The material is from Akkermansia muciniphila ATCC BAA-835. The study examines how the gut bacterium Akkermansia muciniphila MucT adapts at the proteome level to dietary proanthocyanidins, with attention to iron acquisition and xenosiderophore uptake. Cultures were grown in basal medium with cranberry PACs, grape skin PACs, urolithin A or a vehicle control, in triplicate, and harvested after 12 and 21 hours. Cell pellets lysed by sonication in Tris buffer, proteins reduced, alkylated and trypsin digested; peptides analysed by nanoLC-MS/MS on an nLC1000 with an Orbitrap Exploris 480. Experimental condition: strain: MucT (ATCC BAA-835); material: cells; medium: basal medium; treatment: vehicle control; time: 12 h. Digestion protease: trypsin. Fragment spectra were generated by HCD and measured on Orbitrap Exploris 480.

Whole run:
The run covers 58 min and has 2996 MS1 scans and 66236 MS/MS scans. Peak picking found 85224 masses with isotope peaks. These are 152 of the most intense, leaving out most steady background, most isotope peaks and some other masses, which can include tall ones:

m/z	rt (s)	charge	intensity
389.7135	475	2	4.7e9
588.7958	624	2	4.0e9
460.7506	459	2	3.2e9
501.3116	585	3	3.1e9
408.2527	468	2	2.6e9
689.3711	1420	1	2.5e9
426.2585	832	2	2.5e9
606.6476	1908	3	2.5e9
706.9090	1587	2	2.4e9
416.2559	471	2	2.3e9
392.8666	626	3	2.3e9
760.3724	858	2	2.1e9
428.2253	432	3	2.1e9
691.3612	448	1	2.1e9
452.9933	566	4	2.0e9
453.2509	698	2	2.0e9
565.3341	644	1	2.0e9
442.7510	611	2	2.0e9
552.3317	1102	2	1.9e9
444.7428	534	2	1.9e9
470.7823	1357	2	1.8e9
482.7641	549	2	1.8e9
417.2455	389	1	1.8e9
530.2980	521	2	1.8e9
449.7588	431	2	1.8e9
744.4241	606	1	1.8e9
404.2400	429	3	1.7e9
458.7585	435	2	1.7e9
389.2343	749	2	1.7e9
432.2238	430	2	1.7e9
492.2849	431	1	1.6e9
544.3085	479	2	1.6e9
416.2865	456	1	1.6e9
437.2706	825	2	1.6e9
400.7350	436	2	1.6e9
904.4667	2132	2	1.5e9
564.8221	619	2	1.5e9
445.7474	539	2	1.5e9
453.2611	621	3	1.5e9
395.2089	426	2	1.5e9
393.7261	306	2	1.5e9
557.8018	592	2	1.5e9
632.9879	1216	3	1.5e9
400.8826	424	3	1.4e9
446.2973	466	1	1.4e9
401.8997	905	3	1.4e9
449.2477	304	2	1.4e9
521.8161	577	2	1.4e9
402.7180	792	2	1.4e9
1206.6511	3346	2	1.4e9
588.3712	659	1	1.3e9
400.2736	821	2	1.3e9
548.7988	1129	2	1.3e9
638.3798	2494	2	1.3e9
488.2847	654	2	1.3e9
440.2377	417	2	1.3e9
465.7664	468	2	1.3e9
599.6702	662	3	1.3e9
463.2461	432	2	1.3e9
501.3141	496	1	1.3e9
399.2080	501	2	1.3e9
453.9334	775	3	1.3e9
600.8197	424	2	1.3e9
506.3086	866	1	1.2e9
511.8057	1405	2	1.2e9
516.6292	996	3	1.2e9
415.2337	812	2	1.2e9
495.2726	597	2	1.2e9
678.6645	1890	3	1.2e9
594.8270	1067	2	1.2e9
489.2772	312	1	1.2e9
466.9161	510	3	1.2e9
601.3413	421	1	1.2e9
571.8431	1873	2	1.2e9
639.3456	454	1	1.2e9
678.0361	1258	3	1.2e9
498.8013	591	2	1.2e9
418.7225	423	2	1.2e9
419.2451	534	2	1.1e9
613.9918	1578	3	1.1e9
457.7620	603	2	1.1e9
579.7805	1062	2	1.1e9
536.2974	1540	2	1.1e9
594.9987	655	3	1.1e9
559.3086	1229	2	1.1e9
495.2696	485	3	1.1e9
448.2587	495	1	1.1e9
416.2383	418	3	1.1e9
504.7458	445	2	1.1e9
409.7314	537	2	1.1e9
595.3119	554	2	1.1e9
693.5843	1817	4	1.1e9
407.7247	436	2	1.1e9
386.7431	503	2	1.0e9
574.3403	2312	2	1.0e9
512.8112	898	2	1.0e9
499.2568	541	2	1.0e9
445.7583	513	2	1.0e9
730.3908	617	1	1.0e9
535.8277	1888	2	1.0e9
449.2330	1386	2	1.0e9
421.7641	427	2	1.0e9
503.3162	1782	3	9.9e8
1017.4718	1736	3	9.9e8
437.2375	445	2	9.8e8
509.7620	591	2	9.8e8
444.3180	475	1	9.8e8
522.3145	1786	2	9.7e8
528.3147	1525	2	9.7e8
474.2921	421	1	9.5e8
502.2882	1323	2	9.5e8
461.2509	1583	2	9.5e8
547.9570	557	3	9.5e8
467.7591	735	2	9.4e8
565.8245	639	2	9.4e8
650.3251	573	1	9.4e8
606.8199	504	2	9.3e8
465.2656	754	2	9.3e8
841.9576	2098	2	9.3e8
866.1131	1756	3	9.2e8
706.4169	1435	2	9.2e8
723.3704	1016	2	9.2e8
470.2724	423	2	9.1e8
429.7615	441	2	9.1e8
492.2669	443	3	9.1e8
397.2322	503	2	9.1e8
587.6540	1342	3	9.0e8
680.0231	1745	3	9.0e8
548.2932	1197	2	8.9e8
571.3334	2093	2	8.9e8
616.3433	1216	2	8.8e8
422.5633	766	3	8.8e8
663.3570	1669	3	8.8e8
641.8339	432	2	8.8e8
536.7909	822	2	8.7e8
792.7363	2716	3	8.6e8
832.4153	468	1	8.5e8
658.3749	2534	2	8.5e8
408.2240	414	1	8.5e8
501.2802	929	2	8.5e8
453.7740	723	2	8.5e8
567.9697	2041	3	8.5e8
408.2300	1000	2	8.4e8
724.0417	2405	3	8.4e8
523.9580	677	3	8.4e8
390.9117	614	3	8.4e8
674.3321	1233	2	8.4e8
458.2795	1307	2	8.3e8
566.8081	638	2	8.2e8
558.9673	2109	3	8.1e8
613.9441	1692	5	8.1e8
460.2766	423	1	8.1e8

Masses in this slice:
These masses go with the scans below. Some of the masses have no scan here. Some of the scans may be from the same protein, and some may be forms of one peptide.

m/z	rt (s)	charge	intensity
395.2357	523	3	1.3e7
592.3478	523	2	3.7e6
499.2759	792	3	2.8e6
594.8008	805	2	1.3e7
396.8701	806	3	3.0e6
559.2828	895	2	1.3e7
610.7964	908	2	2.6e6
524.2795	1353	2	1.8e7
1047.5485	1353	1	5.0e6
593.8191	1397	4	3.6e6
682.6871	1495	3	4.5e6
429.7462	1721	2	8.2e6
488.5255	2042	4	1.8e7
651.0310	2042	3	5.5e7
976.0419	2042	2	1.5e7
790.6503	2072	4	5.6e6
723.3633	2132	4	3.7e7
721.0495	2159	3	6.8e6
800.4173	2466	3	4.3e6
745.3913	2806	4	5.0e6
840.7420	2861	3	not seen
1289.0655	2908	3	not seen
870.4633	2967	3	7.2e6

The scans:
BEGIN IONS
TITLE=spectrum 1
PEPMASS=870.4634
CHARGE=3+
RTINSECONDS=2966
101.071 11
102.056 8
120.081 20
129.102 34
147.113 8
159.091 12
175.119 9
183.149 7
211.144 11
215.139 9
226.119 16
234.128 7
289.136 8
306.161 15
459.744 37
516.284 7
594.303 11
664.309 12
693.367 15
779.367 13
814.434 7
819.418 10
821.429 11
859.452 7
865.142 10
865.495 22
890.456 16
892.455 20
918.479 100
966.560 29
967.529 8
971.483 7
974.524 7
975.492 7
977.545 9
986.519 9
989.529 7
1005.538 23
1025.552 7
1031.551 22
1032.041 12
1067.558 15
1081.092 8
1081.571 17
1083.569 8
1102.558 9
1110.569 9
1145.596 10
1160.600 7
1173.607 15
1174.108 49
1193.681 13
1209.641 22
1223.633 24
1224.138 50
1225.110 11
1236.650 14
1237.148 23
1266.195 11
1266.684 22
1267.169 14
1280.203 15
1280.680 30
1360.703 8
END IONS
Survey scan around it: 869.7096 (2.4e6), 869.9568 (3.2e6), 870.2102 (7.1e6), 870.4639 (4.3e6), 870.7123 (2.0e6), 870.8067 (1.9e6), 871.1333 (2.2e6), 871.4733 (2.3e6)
Explained peaks: none made
Call: not identified

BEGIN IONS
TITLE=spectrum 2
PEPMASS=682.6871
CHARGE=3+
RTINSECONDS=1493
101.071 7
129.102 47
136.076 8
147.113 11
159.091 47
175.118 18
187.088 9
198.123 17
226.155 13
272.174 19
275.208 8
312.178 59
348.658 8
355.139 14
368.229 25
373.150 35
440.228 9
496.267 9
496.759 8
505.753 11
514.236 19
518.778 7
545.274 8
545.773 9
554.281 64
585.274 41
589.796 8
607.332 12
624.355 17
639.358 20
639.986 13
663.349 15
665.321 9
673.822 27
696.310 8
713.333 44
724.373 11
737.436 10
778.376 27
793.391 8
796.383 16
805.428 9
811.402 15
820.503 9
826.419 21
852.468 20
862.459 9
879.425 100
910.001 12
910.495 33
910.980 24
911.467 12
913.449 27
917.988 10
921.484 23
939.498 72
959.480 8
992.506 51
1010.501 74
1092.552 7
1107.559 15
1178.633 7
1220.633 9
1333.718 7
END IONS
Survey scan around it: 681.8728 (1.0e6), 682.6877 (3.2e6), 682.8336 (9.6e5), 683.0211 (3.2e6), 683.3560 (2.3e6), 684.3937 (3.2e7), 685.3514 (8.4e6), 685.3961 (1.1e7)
Explained peaks: 1010.501 (y9) | 939.498 (b9) | 554.281 (y10++) | 312.178 (y2) | 713.333 (y6) | 585.274 (y5) | 913.449 (y8) | 921.484 (b9-H2O) | 826.419 (y7) | 852.468 (b8) | 514.236 (y4) | 175.118 (y1) | 624.355 (b6) | 1107.559 (y10) | 226.155 (b2) | 639.986 (y18+++) | 607.332 (b6-NH3) | 505.753 (y9++) | 737.436 (b7) | 545.773 (y10-H2O++ iso1) | 1220.633 (b12) | 696.310 (y6-NH3) | 545.274 (y10-H2O++) | 959.480 (y18++) | 348.658 (y6-NH3++) | 1333.718 (b13) | 518.778 (b10++) | 101.071 (immonium Q)
Call: KPPMGILDSPPSLQASDHR (prob. 99%)
Source protein: Endonuclease/exonuclease/phosphatase (Amuc_1518, B2ULF2)

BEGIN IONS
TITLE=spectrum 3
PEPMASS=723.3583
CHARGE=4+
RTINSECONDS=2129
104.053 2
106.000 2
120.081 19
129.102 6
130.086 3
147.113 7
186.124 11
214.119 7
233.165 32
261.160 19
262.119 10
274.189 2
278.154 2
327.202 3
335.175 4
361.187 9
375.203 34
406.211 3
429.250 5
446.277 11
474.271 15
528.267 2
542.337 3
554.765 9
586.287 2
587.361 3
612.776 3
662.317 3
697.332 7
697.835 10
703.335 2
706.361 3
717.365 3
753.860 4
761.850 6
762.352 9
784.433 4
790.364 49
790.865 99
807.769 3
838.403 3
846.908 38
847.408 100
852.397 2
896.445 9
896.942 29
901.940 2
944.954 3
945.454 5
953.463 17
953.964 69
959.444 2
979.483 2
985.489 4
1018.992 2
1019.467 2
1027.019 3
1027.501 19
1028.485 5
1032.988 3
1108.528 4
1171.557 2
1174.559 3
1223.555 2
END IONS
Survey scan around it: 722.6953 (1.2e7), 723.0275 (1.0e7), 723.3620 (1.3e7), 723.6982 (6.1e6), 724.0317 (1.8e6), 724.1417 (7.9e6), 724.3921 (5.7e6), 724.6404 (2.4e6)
Explained peaks: 120.081 (immonium F) | 953.463 (b16++) | 697.332 (b6) | 945.454 (b16-NH3++ iso1) | 753.860 (y12++) | 985.489 (y8) | 944.954 (b16-NH3++) | 1174.559 (b10) | 703.335 (y11++) | 586.287 (y9++) | 1171.557 (y9) | 274.189 (y2)
Call: FESPVHVTYNPLTYAWGPHEQYVR (prob. 90%)
Source protein: Uracil-DNA glycosylase superfamily (Amuc_0211, B2UMA6)
Probable co-eluting peptide: IFNVLGEAVDERGGLSCAGMK, 3+, precursor 722.70. Ions: 147.113 (y1) | 261.160 (b2) | 278.154 (y2) | 335.175 (y3) | 375.203 (b3) | 406.211 (y4) | 474.271 (b4) | 979.483 (y10) | 1108.528 (y11) | 1223.555 (y12)

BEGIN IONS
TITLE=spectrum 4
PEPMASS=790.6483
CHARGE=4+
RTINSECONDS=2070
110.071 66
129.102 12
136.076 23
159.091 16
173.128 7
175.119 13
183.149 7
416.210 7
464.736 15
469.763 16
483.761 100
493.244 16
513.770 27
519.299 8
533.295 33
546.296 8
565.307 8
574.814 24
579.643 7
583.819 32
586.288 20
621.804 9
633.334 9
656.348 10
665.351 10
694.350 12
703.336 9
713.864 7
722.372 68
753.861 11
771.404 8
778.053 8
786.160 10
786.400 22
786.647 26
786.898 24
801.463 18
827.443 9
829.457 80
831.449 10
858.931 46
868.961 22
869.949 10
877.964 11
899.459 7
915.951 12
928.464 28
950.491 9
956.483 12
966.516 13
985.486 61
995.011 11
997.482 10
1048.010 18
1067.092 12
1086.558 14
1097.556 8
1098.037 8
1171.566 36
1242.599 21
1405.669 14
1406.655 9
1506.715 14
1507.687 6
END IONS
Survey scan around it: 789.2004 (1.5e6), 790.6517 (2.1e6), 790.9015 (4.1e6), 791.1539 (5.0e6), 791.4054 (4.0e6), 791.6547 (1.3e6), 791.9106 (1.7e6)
Against scan 3, the neutral mass is about 269.16 Da heavier. The peaks in common include that scan's y8, y9, y9++, y11++ and y12++.
Explained peaks: 483.761 (b8++) | 829.457 (b7) | 722.372 (b12++) | 110.071 (immonium H) | 985.486 (y8) | 858.931 (y14++) | 1171.566 (y9) | 533.295 (b9++) | 583.819 (b10++) | 928.464 (y7) | 786.647 (precursor-NH3++++ iso1) | 786.898 (precursor-NH3++++ iso2) | 574.814 (b10-H2O++) | 136.076 (immonium Y) | 786.400 (precursor-NH3++++) | 868.961 (b15-H2O++) | 1242.599 (y10) | 586.288 (y9++) | 1048.010 (y17++) | 801.463 (a7) | 493.244 (y8++) | 159.091 (immonium W) | 464.736 (y7++) | 1405.669 (y11) | 1506.715 (y12) | 966.516 (b8) | 175.119 (y1) | 694.350 (y5) | 915.951 (y15++) | 753.861 (y12++) | 877.964 (b15++) | 995.011 (b17++) | 997.482 (y16++) | 656.348 (b11-H2O++) | 665.351 (b11++) | 703.336 (y11++) | 950.491 (b16-H2O++) | 633.334 (b5) | 621.804 (y10++) | 827.443 (b14++) | 546.296 (PLTYA internal) | 565.307 (y4) | 416.210 (y6++) | 713.864 (b12-NH3++)
Call: LRFESPVHVTYNPLTYAWGPHEQYVR (prob. 99%)
Source protein: Uracil-DNA glycosylase superfamily (Amuc_0211, B2UMA6)

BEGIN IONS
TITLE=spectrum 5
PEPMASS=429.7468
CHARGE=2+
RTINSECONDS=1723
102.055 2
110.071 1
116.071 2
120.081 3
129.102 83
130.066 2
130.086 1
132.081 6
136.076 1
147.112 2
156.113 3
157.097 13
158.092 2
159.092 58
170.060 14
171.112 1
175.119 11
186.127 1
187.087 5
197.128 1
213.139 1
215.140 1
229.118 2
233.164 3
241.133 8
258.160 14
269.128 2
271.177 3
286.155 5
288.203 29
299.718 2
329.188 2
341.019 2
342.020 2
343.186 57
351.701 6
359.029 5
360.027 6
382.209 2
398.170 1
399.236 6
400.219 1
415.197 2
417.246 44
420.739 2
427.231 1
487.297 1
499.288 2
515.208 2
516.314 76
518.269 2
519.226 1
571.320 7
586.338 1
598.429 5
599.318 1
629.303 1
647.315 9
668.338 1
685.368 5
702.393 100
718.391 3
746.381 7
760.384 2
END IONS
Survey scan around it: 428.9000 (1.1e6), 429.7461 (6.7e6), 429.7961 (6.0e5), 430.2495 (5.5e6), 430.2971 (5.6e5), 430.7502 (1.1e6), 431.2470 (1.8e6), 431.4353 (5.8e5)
Explained peaks: 702.393 (y5) | 129.102 (a2) | 516.314 (y4) | 159.092 (immonium W) | 343.186 (y5-NH3++) | 417.246 (y3) | 288.203 (y2) | 258.160 (VW-CO internal) | 157.097 (b2) | 175.119 (y1) | 399.236 (y3-H2O) | 351.701 (y5++) | 286.155 (VW internal) | 685.368 (y5-NH3) | 271.177 (y2-NH3) | 415.197 (WVE internal) | 420.739 (precursor-H2O++) | 158.092 (y1-NH3) | 102.055 (immonium E) | 229.118 (VE internal) | 499.288 (y4-NH3) | 400.219 (y3-NH3)
Call: GVWVELR (prob. 99%)
Source protein: Endonuclease/exonuclease/phosphatase (Amuc_1518, B2ULF2)

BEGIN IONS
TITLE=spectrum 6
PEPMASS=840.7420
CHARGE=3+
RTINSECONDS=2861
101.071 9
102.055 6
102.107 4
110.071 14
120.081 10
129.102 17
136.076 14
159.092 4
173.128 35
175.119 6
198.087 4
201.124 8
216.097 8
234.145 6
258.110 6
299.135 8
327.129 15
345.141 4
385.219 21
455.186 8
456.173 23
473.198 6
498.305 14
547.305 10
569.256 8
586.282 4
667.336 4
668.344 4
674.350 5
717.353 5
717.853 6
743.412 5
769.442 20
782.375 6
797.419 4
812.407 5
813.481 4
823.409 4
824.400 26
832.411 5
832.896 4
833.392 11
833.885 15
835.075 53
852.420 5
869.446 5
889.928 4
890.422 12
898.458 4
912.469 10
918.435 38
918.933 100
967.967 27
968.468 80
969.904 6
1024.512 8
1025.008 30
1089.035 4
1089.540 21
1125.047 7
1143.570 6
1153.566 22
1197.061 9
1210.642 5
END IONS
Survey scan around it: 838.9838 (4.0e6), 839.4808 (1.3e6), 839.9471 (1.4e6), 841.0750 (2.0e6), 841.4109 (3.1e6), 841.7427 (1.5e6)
Explained peaks: 835.075 (precursor-NH3+++) | 918.435 (y17++) | 967.967 (y18++) | 456.173 (b5-NH3) | 385.219 (RDL internal) | 327.129 (b4-NH3) | 833.392 (y15++) | 547.305 (y4) | 101.071 (a1) | 1024.512 (y19++) | 455.186 (b5-H2O) | 216.097 (b2) | 569.256 (b6-NH3) | 473.198 (b5) | 175.119 (y1) | 258.110 (GAE internal) | 717.853 (y13++ iso1) | 102.055 (immonium E) | 717.353 (y13++) | 889.928 (y16++) | 198.087 (b2-H2O) | 345.141 (SGAE internal) | 667.336 (b7-H2O) | 1089.035 (y20++) | 586.282 (b6)
Call: QSGAEIVGLCEMGGEAAVRDLQMR (prob. 90%)
Source protein: Endonuclease/exonuclease/phosphatase (Amuc_1518, B2ULF2)

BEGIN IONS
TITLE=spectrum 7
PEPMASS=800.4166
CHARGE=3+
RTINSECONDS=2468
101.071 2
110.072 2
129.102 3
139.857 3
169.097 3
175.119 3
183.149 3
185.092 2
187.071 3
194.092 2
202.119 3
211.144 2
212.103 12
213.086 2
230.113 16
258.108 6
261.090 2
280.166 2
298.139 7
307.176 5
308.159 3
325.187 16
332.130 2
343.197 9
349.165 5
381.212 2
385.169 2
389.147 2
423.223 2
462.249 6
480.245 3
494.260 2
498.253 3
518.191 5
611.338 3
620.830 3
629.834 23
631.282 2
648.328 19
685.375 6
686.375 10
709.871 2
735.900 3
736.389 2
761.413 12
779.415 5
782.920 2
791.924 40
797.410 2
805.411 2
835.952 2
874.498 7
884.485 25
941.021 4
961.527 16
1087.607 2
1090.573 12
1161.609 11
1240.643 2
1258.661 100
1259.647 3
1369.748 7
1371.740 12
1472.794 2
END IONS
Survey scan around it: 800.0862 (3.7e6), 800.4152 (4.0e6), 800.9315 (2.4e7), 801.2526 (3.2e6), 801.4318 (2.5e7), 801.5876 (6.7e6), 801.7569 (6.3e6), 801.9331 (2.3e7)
Explained peaks: none made
Call: unassigned

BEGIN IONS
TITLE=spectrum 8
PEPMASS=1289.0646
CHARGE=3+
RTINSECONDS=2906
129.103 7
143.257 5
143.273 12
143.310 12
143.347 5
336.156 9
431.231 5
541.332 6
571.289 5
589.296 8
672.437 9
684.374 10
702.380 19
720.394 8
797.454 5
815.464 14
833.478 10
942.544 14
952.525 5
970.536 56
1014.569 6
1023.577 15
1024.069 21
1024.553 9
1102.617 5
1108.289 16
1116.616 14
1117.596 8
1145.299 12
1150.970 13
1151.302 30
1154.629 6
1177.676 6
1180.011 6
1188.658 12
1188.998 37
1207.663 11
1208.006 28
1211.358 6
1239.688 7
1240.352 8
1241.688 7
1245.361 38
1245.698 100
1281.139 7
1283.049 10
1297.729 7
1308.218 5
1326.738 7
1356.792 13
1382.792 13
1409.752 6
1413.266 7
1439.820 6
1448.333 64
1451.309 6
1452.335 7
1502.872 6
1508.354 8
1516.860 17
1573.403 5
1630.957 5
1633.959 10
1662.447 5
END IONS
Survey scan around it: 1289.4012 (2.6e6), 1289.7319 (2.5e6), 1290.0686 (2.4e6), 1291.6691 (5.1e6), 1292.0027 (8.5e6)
Explained peaks: 1448.333 (y26++) | 970.536 (b9) | 702.380 (b7-H2O) | 1516.860 (y27++) | 1023.577 (b20++) | 815.464 (b8-H2O) | 1116.616 (b21++) | 942.544 (a9) | 1633.959 (y14) | 833.478 (b8) | 672.437 (y6) | 336.156 (b3) | 720.394 (b7) | 589.296 (b6-H2O) | 1508.354 (y27-NH3++) | 1439.820 (y26-NH3++) | 1154.629 (b11) | 1409.752 (b14) | 1014.569 (b20-H2O++) | 952.525 (b9-H2O) | 1573.403 (y28++) | 431.231 (b4-H2O)
Call: SFTIGTLLHPSPASPIANKLWPERPIQQLKELGIL (prob. 90%)
Source protein: Uracil-DNA glycosylase superfamily (Amuc_0211, B2UMA6)

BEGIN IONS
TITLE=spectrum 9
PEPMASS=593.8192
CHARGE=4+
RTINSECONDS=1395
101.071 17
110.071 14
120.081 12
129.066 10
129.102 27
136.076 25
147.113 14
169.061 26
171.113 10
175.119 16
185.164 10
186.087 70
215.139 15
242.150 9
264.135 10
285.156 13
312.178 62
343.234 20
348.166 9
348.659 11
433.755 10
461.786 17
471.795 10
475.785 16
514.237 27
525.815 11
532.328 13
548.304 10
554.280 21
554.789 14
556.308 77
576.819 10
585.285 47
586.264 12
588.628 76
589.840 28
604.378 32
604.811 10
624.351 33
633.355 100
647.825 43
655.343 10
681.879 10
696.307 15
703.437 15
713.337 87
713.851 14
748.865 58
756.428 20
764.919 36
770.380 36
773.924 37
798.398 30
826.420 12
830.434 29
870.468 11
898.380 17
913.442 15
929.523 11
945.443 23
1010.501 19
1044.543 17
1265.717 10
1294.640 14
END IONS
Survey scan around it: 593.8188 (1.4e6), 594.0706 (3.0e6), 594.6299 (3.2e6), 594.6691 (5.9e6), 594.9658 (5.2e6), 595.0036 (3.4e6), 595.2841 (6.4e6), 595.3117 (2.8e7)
Against scan 2, this peptide measures about 326.21 Da heavier. The peaks in common include that scan's y1, y2, y4, y6, y7, y8, y9 and y10++. Moved by the same mass, divided by the ion's charge: scan 2's b9 to 1265.717 (b12 here), b10++ to 681.879 (b13++ here).
Explained peaks: 633.355 (b12++) | 713.337 (y6) | 312.178 (y2) | 773.924 (b15++) | 764.919 (b15-H2O++) | 624.351 (b12-H2O++) | 589.840 (b11++) | 514.237 (y4) | 554.280 (y10++) | 1010.501 (y9) | 101.071 (immonium Q) | 175.119 (y1) | 475.785 (b9++) | 696.307 (y6-NH3) | 913.442 (y8) | 110.071 (immonium H) | 532.328 (b10++) | 826.420 (y7) | 348.659 (y6-NH3++) | 171.113 (b2) | 681.879 (b13++) | 1265.717 (b12) | 348.166 (y6-H2O++) | 242.150 (LQ internal)
Call: LGRKPPMGILDSPPSLQASDHR (prob. 99%)
Source protein: Endonuclease/exonuclease/phosphatase (Amuc_1518, B2ULF2)

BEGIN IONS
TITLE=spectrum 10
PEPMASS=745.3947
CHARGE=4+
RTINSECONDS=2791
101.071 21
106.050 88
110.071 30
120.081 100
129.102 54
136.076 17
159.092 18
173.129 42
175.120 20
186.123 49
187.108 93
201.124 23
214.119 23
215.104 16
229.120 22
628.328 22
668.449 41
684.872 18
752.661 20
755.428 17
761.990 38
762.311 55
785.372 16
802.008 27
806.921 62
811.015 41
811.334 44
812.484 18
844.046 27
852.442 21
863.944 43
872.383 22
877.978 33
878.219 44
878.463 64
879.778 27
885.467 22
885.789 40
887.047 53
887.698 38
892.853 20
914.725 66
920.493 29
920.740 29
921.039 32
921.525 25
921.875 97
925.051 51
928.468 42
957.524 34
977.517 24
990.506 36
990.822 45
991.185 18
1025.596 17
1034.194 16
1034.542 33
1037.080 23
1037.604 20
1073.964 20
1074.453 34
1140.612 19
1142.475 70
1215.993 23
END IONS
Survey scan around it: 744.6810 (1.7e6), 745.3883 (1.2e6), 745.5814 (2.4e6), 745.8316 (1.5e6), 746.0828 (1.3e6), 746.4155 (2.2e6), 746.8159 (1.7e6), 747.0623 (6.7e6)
Explained peaks: none made
Call: unidentified

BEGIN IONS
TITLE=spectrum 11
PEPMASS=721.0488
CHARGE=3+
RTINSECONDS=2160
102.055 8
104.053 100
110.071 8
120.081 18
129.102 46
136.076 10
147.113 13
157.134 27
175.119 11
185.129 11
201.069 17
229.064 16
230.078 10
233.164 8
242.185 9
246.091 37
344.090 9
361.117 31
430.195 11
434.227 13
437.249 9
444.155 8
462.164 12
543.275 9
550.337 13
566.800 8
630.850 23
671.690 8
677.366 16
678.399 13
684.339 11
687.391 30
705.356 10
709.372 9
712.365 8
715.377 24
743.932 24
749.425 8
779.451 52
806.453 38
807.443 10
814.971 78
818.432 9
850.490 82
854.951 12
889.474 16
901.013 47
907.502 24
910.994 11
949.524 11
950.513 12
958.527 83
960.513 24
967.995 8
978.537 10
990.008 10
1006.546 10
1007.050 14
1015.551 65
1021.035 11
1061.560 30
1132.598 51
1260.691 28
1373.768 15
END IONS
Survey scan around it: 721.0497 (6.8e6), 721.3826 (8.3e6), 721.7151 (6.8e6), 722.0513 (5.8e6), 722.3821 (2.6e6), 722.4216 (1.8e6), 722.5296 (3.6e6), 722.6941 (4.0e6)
Explained peaks: 104.053 (immonium M) | 958.527 (y19++) | 850.490 (y17++) | 814.971 (y16++) | 1015.551 (y20++) | 779.451 (y15++) | 1132.598 (y11) | 901.013 (y18++) | 129.102 (y1-H2O) | 806.453 (y16-NH3++) | 246.091 (b2) | 361.117 (b3) | 1061.560 (y10) | 687.391 (y13++) | 1260.691 (y12) | 157.134 (AI-CO internal) | 960.513 (y9) | 743.932 (y14++) | 715.377 (precursor-NH3+++) | 630.850 (y12++) | 889.474 (y8) | 229.064 (b2-NH3) | 677.366 (y20+++) | 1373.768 (y13) | 1007.050 (y20-H2O++ iso1) | 147.113 (y1) | 434.227 (y4) | 462.164 (b4) | 949.524 (y19-H2O++) | 185.129 (AI internal) | 230.078 (ND internal) | 1006.546 (y20-H2O++) | 705.356 (y6) | 344.090 (b3-NH3) | 242.185 (LK internal) | 818.432 (y7) | 444.155 (b4-H2O) | 566.800 (y11++) | 102.055 (immonium E)
Call: MNDTAAAILKATAALRDGTEK (prob. 99%)
Source protein: Uracil-DNA glycosylase superfamily (Amuc_0211, B2UMA6)

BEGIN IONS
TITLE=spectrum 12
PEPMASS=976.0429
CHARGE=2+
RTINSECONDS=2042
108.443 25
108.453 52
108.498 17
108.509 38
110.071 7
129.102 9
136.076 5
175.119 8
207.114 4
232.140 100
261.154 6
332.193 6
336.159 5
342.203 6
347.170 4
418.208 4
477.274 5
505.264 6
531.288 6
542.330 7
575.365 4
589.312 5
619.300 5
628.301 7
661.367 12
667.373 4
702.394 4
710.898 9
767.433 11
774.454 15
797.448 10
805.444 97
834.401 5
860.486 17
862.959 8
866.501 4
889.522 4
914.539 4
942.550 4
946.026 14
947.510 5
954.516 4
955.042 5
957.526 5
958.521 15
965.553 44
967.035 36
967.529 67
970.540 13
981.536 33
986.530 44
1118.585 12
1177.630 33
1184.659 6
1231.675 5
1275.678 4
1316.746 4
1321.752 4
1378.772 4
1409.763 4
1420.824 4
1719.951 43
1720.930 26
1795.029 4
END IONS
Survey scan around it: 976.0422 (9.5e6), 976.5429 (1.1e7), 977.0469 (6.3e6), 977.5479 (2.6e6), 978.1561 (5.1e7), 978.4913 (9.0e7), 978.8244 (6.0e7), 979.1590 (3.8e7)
Explained peaks: 232.140 (y2) | 805.444 (y14++) | 967.529 (precursor-NH3++) | 965.553 (y9) | 986.530 (b8) | 1719.951 (b15) | 967.035 (precursor-H2O++) | 1177.630 (y11) | 860.486 (b15++) | 774.454 (b6) | 661.367 (b11++) | 767.433 (b13++) | 710.898 (b12++) | 175.119 (y1) | 862.959 (y15++) | 110.071 (immonium H) | 1184.659 (b10) | 531.288 (y5) | 342.203 (b3) | 505.264 (b4) | 589.312 (y11++) | 477.274 (a4) | 136.076 (immonium Y) | 866.501 (y8) | 347.170 (y3) | 418.208 (y4) | 702.394 (b12-NH3++) | 1321.752 (b11) | 667.373 (y12++)
Call: LLDYIRPDVVHVLADGR (prob. 90%)
Source protein: FeS assembly ATPase SufC (Amuc_0487, B2UNV5)

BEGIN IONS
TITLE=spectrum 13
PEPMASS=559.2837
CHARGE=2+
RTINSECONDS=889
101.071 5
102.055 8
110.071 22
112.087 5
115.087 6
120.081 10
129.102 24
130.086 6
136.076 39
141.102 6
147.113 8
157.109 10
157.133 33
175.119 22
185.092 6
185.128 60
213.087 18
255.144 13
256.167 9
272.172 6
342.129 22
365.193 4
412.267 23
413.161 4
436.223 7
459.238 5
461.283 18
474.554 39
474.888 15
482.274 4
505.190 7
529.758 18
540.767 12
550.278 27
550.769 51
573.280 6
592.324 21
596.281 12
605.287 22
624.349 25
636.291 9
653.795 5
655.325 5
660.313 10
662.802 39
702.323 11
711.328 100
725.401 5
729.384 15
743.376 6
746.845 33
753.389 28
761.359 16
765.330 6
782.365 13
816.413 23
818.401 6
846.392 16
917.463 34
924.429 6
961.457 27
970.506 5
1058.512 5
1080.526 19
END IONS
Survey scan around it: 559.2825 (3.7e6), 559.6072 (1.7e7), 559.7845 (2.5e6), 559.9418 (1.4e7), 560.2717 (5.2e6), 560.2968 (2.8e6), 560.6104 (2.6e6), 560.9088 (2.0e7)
Explained peaks: 550.769 (precursor-NH3++) | 961.457 (y9) | 550.278 (precursor-H2O++) | 175.119 (y1) | 846.392 (b8) | 255.144 (y2-NH3) | 157.109 (y1-H2O) | 120.081 (immonium F) | 636.291 (y6) | 102.055 (immonium E) | 818.401 (a8) | 743.376 (b7) | 765.330 (y7) | 272.172 (y2) | 112.087 (immonium R-NH3) | 482.274 (b4)
Call: RPVEGFGCPR (prob. 99%)
Source protein: Uracil-DNA glycosylase superfamily (Amuc_0211, B2UMA6)
Probable co-eluting peptide: RIAAPDEYTSHMGTK, 3+, precursor 559.61. Ions: 147.113 (y1) | 412.267 (b4) | 436.223 (y4) | 573.280 (y5) | 624.349 (b6) | 660.313 (y6) | 753.389 (b7) | 761.359 (y7) | 924.429 (y8)

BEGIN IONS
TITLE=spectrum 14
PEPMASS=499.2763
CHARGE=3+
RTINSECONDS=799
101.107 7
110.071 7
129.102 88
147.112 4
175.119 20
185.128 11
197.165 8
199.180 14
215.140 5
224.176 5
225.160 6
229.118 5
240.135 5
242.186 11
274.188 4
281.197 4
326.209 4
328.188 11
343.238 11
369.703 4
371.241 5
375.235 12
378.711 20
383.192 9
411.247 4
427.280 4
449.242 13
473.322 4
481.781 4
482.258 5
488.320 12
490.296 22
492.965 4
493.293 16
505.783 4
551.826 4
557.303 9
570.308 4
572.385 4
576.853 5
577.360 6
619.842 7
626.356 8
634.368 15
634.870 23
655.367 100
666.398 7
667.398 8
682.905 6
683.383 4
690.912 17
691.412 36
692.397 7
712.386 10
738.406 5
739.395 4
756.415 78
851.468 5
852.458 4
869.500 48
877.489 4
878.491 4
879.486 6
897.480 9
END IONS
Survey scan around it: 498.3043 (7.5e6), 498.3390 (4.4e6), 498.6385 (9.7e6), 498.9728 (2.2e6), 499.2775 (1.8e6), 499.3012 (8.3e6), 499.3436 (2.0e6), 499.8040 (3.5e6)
Explained peaks: 175.119 (y1) | 449.242 (y8++) | 897.480 (y8) | 557.303 (y5) | 619.842 (y11++) | 101.107 (immonium K) | 371.241 (y3) | 240.135 (b2-H2O) | 505.783 (y9++) | 570.308 (y10++) | 274.188 (y2)
Call: EKVEIPDKGEPVR (prob. 90%)
Source protein: Endonuclease/exonuclease/phosphatase (Amuc_1518, B2ULF2)
Probable co-eluting peptide: KLTPFHVR, 2+, precursor 499.30. Ions: 242.186 (b2) | 411.247 (y3) | 655.367 (y5) | 756.415 (y6) | 869.500 (y7)

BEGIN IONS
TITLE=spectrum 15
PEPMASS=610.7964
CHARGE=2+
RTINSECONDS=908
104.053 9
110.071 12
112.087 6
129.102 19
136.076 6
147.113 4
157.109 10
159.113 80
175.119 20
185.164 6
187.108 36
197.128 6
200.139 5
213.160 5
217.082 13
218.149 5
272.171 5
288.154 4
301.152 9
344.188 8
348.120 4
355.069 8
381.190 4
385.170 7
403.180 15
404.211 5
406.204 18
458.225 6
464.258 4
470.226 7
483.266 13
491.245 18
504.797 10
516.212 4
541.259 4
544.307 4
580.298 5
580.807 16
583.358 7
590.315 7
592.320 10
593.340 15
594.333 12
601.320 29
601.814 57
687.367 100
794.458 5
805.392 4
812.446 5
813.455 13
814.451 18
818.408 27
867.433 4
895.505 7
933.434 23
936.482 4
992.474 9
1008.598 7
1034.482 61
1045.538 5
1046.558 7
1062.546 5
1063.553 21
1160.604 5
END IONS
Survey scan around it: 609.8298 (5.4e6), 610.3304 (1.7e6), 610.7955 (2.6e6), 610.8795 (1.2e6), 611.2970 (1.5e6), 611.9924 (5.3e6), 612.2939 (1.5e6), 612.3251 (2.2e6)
Explained peaks: 687.367 (y7) | 159.113 (a2) | 1034.482 (y10) | 187.108 (b2) | 818.408 (y8) | 933.434 (y9) | 129.102 (y1-H2O) | 491.245 (y5) | 403.180 (b4) | 217.082 (TD internal) | 104.053 (immonium M) | 344.188 (y7++) | 470.226 (PVSGE internal) | 590.315 (y6) | 385.170 (b4-H2O) | 197.128 (PV internal) | 404.211 (y4) | 218.149 (y2) | 200.139 (y2-H2O) | 541.259 (PVSGEA internal) | 348.120 (TDM internal) | 288.154 (b3) | 147.113 (y1) | 516.212 (b5-H2O)
Call: SVTDMPVSGEAK (prob. 99%)
Source protein: Endonuclease/exonuclease/phosphatase (Amuc_1518, B2ULF2)

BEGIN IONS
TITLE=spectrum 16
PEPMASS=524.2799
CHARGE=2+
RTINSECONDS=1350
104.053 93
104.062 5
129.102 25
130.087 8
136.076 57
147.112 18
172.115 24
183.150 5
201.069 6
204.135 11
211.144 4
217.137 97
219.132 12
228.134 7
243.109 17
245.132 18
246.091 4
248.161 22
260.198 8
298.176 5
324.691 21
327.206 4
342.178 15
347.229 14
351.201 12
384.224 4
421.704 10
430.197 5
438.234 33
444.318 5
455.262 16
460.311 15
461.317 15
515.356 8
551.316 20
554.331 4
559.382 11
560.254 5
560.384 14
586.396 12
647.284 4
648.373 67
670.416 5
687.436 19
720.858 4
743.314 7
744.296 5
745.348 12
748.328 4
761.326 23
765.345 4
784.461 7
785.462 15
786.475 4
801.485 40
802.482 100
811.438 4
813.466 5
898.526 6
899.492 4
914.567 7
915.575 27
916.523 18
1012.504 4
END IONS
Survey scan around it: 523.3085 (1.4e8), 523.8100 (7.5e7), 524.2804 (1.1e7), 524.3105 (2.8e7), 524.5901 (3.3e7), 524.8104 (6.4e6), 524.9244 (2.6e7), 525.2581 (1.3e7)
Explained peaks: 802.482 (y8) | 104.053 (immonium M) | 129.102 (y1-H2O) | 687.436 (y7) | 916.523 (y9) | 147.112 (y1) | 586.396 (y6) | 130.087 (y1-NH3) | 260.198 (y2) | 515.356 (y5) | 784.461 (y8-H2O) | 670.416 (y7-NH3) | 444.318 (y4) | 246.091 (b2) | 899.492 (y9-NH3)
Call: MNDTAAAILK (prob. 99%)
Source protein: Uracil-DNA glycosylase superfamily (Amuc_0211, B2UMA6)
Probable co-eluting peptide: MGNKESNYPLSFGK, 3+, precursor 524.59. Ions: 204.135 (y2) | 351.201 (y3) | 438.234 (y4) | 551.316 (y5) | 560.254 (b5) | 647.284 (b6) | 648.373 (y6) | 761.326 (b7) | 811.438 (y7) | 1012.504 (y9)

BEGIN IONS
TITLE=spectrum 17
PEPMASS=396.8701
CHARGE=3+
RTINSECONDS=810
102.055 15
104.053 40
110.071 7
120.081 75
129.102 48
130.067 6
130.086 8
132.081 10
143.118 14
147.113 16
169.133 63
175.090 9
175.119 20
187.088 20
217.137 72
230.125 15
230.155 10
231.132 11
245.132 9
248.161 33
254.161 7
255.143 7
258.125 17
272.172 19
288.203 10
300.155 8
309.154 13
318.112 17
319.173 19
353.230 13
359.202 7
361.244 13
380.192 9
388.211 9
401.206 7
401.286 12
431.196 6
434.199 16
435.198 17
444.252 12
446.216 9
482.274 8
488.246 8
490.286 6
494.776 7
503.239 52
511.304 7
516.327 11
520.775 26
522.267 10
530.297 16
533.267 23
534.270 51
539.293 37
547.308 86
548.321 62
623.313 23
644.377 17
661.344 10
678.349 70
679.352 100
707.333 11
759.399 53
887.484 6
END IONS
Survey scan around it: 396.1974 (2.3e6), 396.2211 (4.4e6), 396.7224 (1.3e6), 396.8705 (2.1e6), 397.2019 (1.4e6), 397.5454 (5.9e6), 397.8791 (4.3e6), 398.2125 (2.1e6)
Compared with scan 13, this peptide measures about 71.04 Da heavier. Shared peaks include that scan's b4, y1 and y2. Shifted by that mass: that scan's y6 to 707.333.
Explained peaks: 120.081 (immonium F) | 503.239 (y4) | 539.293 (b5) | 175.119 (y1) | 272.172 (y2) | 102.055 (immonium E) | 353.230 (b3) | 707.333 (y6) | 522.267 (b5-NH3) | 446.216 (y3) | 482.274 (b4) | 255.143 (y2-NH3) | 254.161 (b2)
Call: RPVEGFGC(+71.04)PR (prob. 90%)
Source protein: Uracil-DNA glycosylase superfamily (Amuc_0211, B2UMA6)

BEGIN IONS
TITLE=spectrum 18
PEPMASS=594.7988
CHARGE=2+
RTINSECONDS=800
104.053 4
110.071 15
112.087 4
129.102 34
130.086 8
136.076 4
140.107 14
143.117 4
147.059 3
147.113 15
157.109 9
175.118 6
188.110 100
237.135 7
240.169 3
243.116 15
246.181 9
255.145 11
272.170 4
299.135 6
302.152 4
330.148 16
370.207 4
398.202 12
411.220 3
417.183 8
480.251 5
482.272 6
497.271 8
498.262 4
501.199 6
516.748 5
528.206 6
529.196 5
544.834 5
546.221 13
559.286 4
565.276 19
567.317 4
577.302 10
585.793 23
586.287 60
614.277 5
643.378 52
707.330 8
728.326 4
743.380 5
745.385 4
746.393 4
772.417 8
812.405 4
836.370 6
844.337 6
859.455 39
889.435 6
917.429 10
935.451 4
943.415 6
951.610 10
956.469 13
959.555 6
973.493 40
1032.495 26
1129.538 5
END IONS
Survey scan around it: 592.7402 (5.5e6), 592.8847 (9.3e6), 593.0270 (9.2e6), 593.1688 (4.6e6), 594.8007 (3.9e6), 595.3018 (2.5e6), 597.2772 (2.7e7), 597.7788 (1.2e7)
The same neutral mass as scan 17, in a different charge state and at about the same time. Recurring here: that scan's b4, y1, y2 and y6.
Explained peaks: 586.287 (precursor-NH3++) | 1032.495 (y9) | 585.793 (precursor-H2O++) | 255.145 (y2-NH3) | 917.429 (b8) | 157.109 (y1-H2O) | 707.330 (y6) | 237.135 (b2-NH3) | 889.435 (a8) | 175.118 (y1) | 836.370 (y7) | 482.272 (b4) | 743.380 (b7) | 516.748 (y9++) | 112.087 (immonium R-NH3) | 935.451 (y8) | 272.170 (y2)
Call: RPVEGFGC(+71.04)PR (prob. 90%)
Source protein: Uracil-DNA glycosylase superfamily (Amuc_0211, B2UMA6)

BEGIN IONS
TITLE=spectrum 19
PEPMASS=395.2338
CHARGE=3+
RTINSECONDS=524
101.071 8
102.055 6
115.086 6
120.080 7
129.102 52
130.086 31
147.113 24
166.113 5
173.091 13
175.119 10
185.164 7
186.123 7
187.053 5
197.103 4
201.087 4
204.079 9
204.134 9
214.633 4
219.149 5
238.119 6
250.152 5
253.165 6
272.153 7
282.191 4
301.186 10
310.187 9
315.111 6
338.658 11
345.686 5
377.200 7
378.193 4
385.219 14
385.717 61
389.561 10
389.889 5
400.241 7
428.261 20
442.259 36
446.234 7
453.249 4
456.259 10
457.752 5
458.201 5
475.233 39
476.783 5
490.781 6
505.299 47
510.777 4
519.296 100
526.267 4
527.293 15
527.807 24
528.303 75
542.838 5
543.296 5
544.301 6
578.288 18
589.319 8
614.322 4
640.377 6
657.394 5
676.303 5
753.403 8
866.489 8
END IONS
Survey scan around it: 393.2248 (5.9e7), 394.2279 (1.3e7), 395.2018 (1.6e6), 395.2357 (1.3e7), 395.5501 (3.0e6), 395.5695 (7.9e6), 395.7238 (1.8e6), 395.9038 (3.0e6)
Explained peaks: 519.296 (b10++) | 385.717 (b7++) | 129.102 (y1-H2O) | 442.259 (b8++) | 130.086 (y1-NH3) | 147.113 (y1) | 428.261 (a4) | 527.293 (b5) | 385.219 (b3) | 301.186 (y3) | 456.259 (b4) | 389.561 (precursor-NH3+++) | 204.134 (y2) | 866.489 (b8-NH3) | 753.403 (b7-NH3) | 377.200 (b7-NH3++) | 186.123 (y2-H2O) | 400.241 (y8++) | 490.781 (b9++) | 253.165 (b2-NH3) | 640.377 (y6-NH3) | 457.752 (y9++) | 614.322 (b6) | 510.777 (b10-NH3++)
Call: LRDAASRLPGK (prob. 99%)
Source protein: Uracil-DNA glycosylase superfamily (Amuc_0211, B2UMA6)

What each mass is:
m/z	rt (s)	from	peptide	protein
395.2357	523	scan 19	LRDAASRLPGK	Uracil-DNA glycosylase superfamily (B2UMA6)
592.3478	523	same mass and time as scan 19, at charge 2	LRDAASRLPGK	Uracil-DNA glycosylase superfamily (B2UMA6)
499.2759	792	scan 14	EKVEIPDKGEPVR	Endonuclease/exonuclease/phosphatase (B2ULF2)
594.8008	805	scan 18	RPVEGFGC(+71.04)PR	Uracil-DNA glycosylase superfamily (B2UMA6)
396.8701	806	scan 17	RPVEGFGC(+71.04)PR	Uracil-DNA glycosylase superfamily (B2UMA6)
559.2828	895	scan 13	RPVEGFGCPR	Uracil-DNA glycosylase superfamily (B2UMA6)
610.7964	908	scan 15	SVTDMPVSGEAK	Endonuclease/exonuclease/phosphatase (B2ULF2)
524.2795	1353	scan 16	MNDTAAAILK	Uracil-DNA glycosylase superfamily (B2UMA6)
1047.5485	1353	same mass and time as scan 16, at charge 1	MNDTAAAILK	Uracil-DNA glycosylase superfamily (B2UMA6)
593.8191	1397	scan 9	LGRKPPMGILDSPPSLQASDHR	Endonuclease/exonuclease/phosphatase (B2ULF2)
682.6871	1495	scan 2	KPPMGILDSPPSLQASDHR	Endonuclease/exonuclease/phosphatase (B2ULF2)
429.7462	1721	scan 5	GVWVELR	Endonuclease/exonuclease/phosphatase (B2ULF2)
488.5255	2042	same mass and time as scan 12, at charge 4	LLDYIRPDVVHVLADGR	FeS assembly ATPase SufC (B2UNV5)
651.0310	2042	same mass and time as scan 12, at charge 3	LLDYIRPDVVHVLADGR	FeS assembly ATPase SufC (B2UNV5)
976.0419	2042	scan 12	LLDYIRPDVVHVLADGR	FeS assembly ATPase SufC (B2UNV5)
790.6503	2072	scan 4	LRFESPVHVTYNPLTYAWGPHEQYVR	Uracil-DNA glycosylase superfamily (B2UMA6)
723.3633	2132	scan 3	FESPVHVTYNPLTYAWGPHEQYVR	Uracil-DNA glycosylase superfamily (B2UMA6)
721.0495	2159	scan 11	MNDTAAAILKATAALRDGTEK	Uracil-DNA glycosylase superfamily (B2UMA6)
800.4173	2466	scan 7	unknown	-
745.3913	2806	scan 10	unknown	-
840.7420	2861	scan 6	QSGAEIVGLCEMGGEAAVRDLQMR	Endonuclease/exonuclease/phosphatase (B2ULF2)
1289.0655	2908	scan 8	SFTIGTLLHPSPASPIANKLWPERPIQQLKELGIL	Uracil-DNA glycosylase superfamily (B2UMA6)
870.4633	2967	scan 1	unknown	-

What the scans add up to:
- Scans 2, 5, 6, 9, 14 and 15: 6 peptides of Endonuclease/exonuclease/phosphatase (Amuc_1518, B2ULF2). These scans cover residues 54-66, 105-128, 164-175 and 308-336 of its 336 residues.
- Scans 3, 4, 8, 11, 13, 16, 17, 18 and 19: 7 peptides of Uracil-DNA glycosylase superfamily (Amuc_0211, B2UMA6). These scans cover residues 1-47, 101-110 and 198-243 of its 243 residues.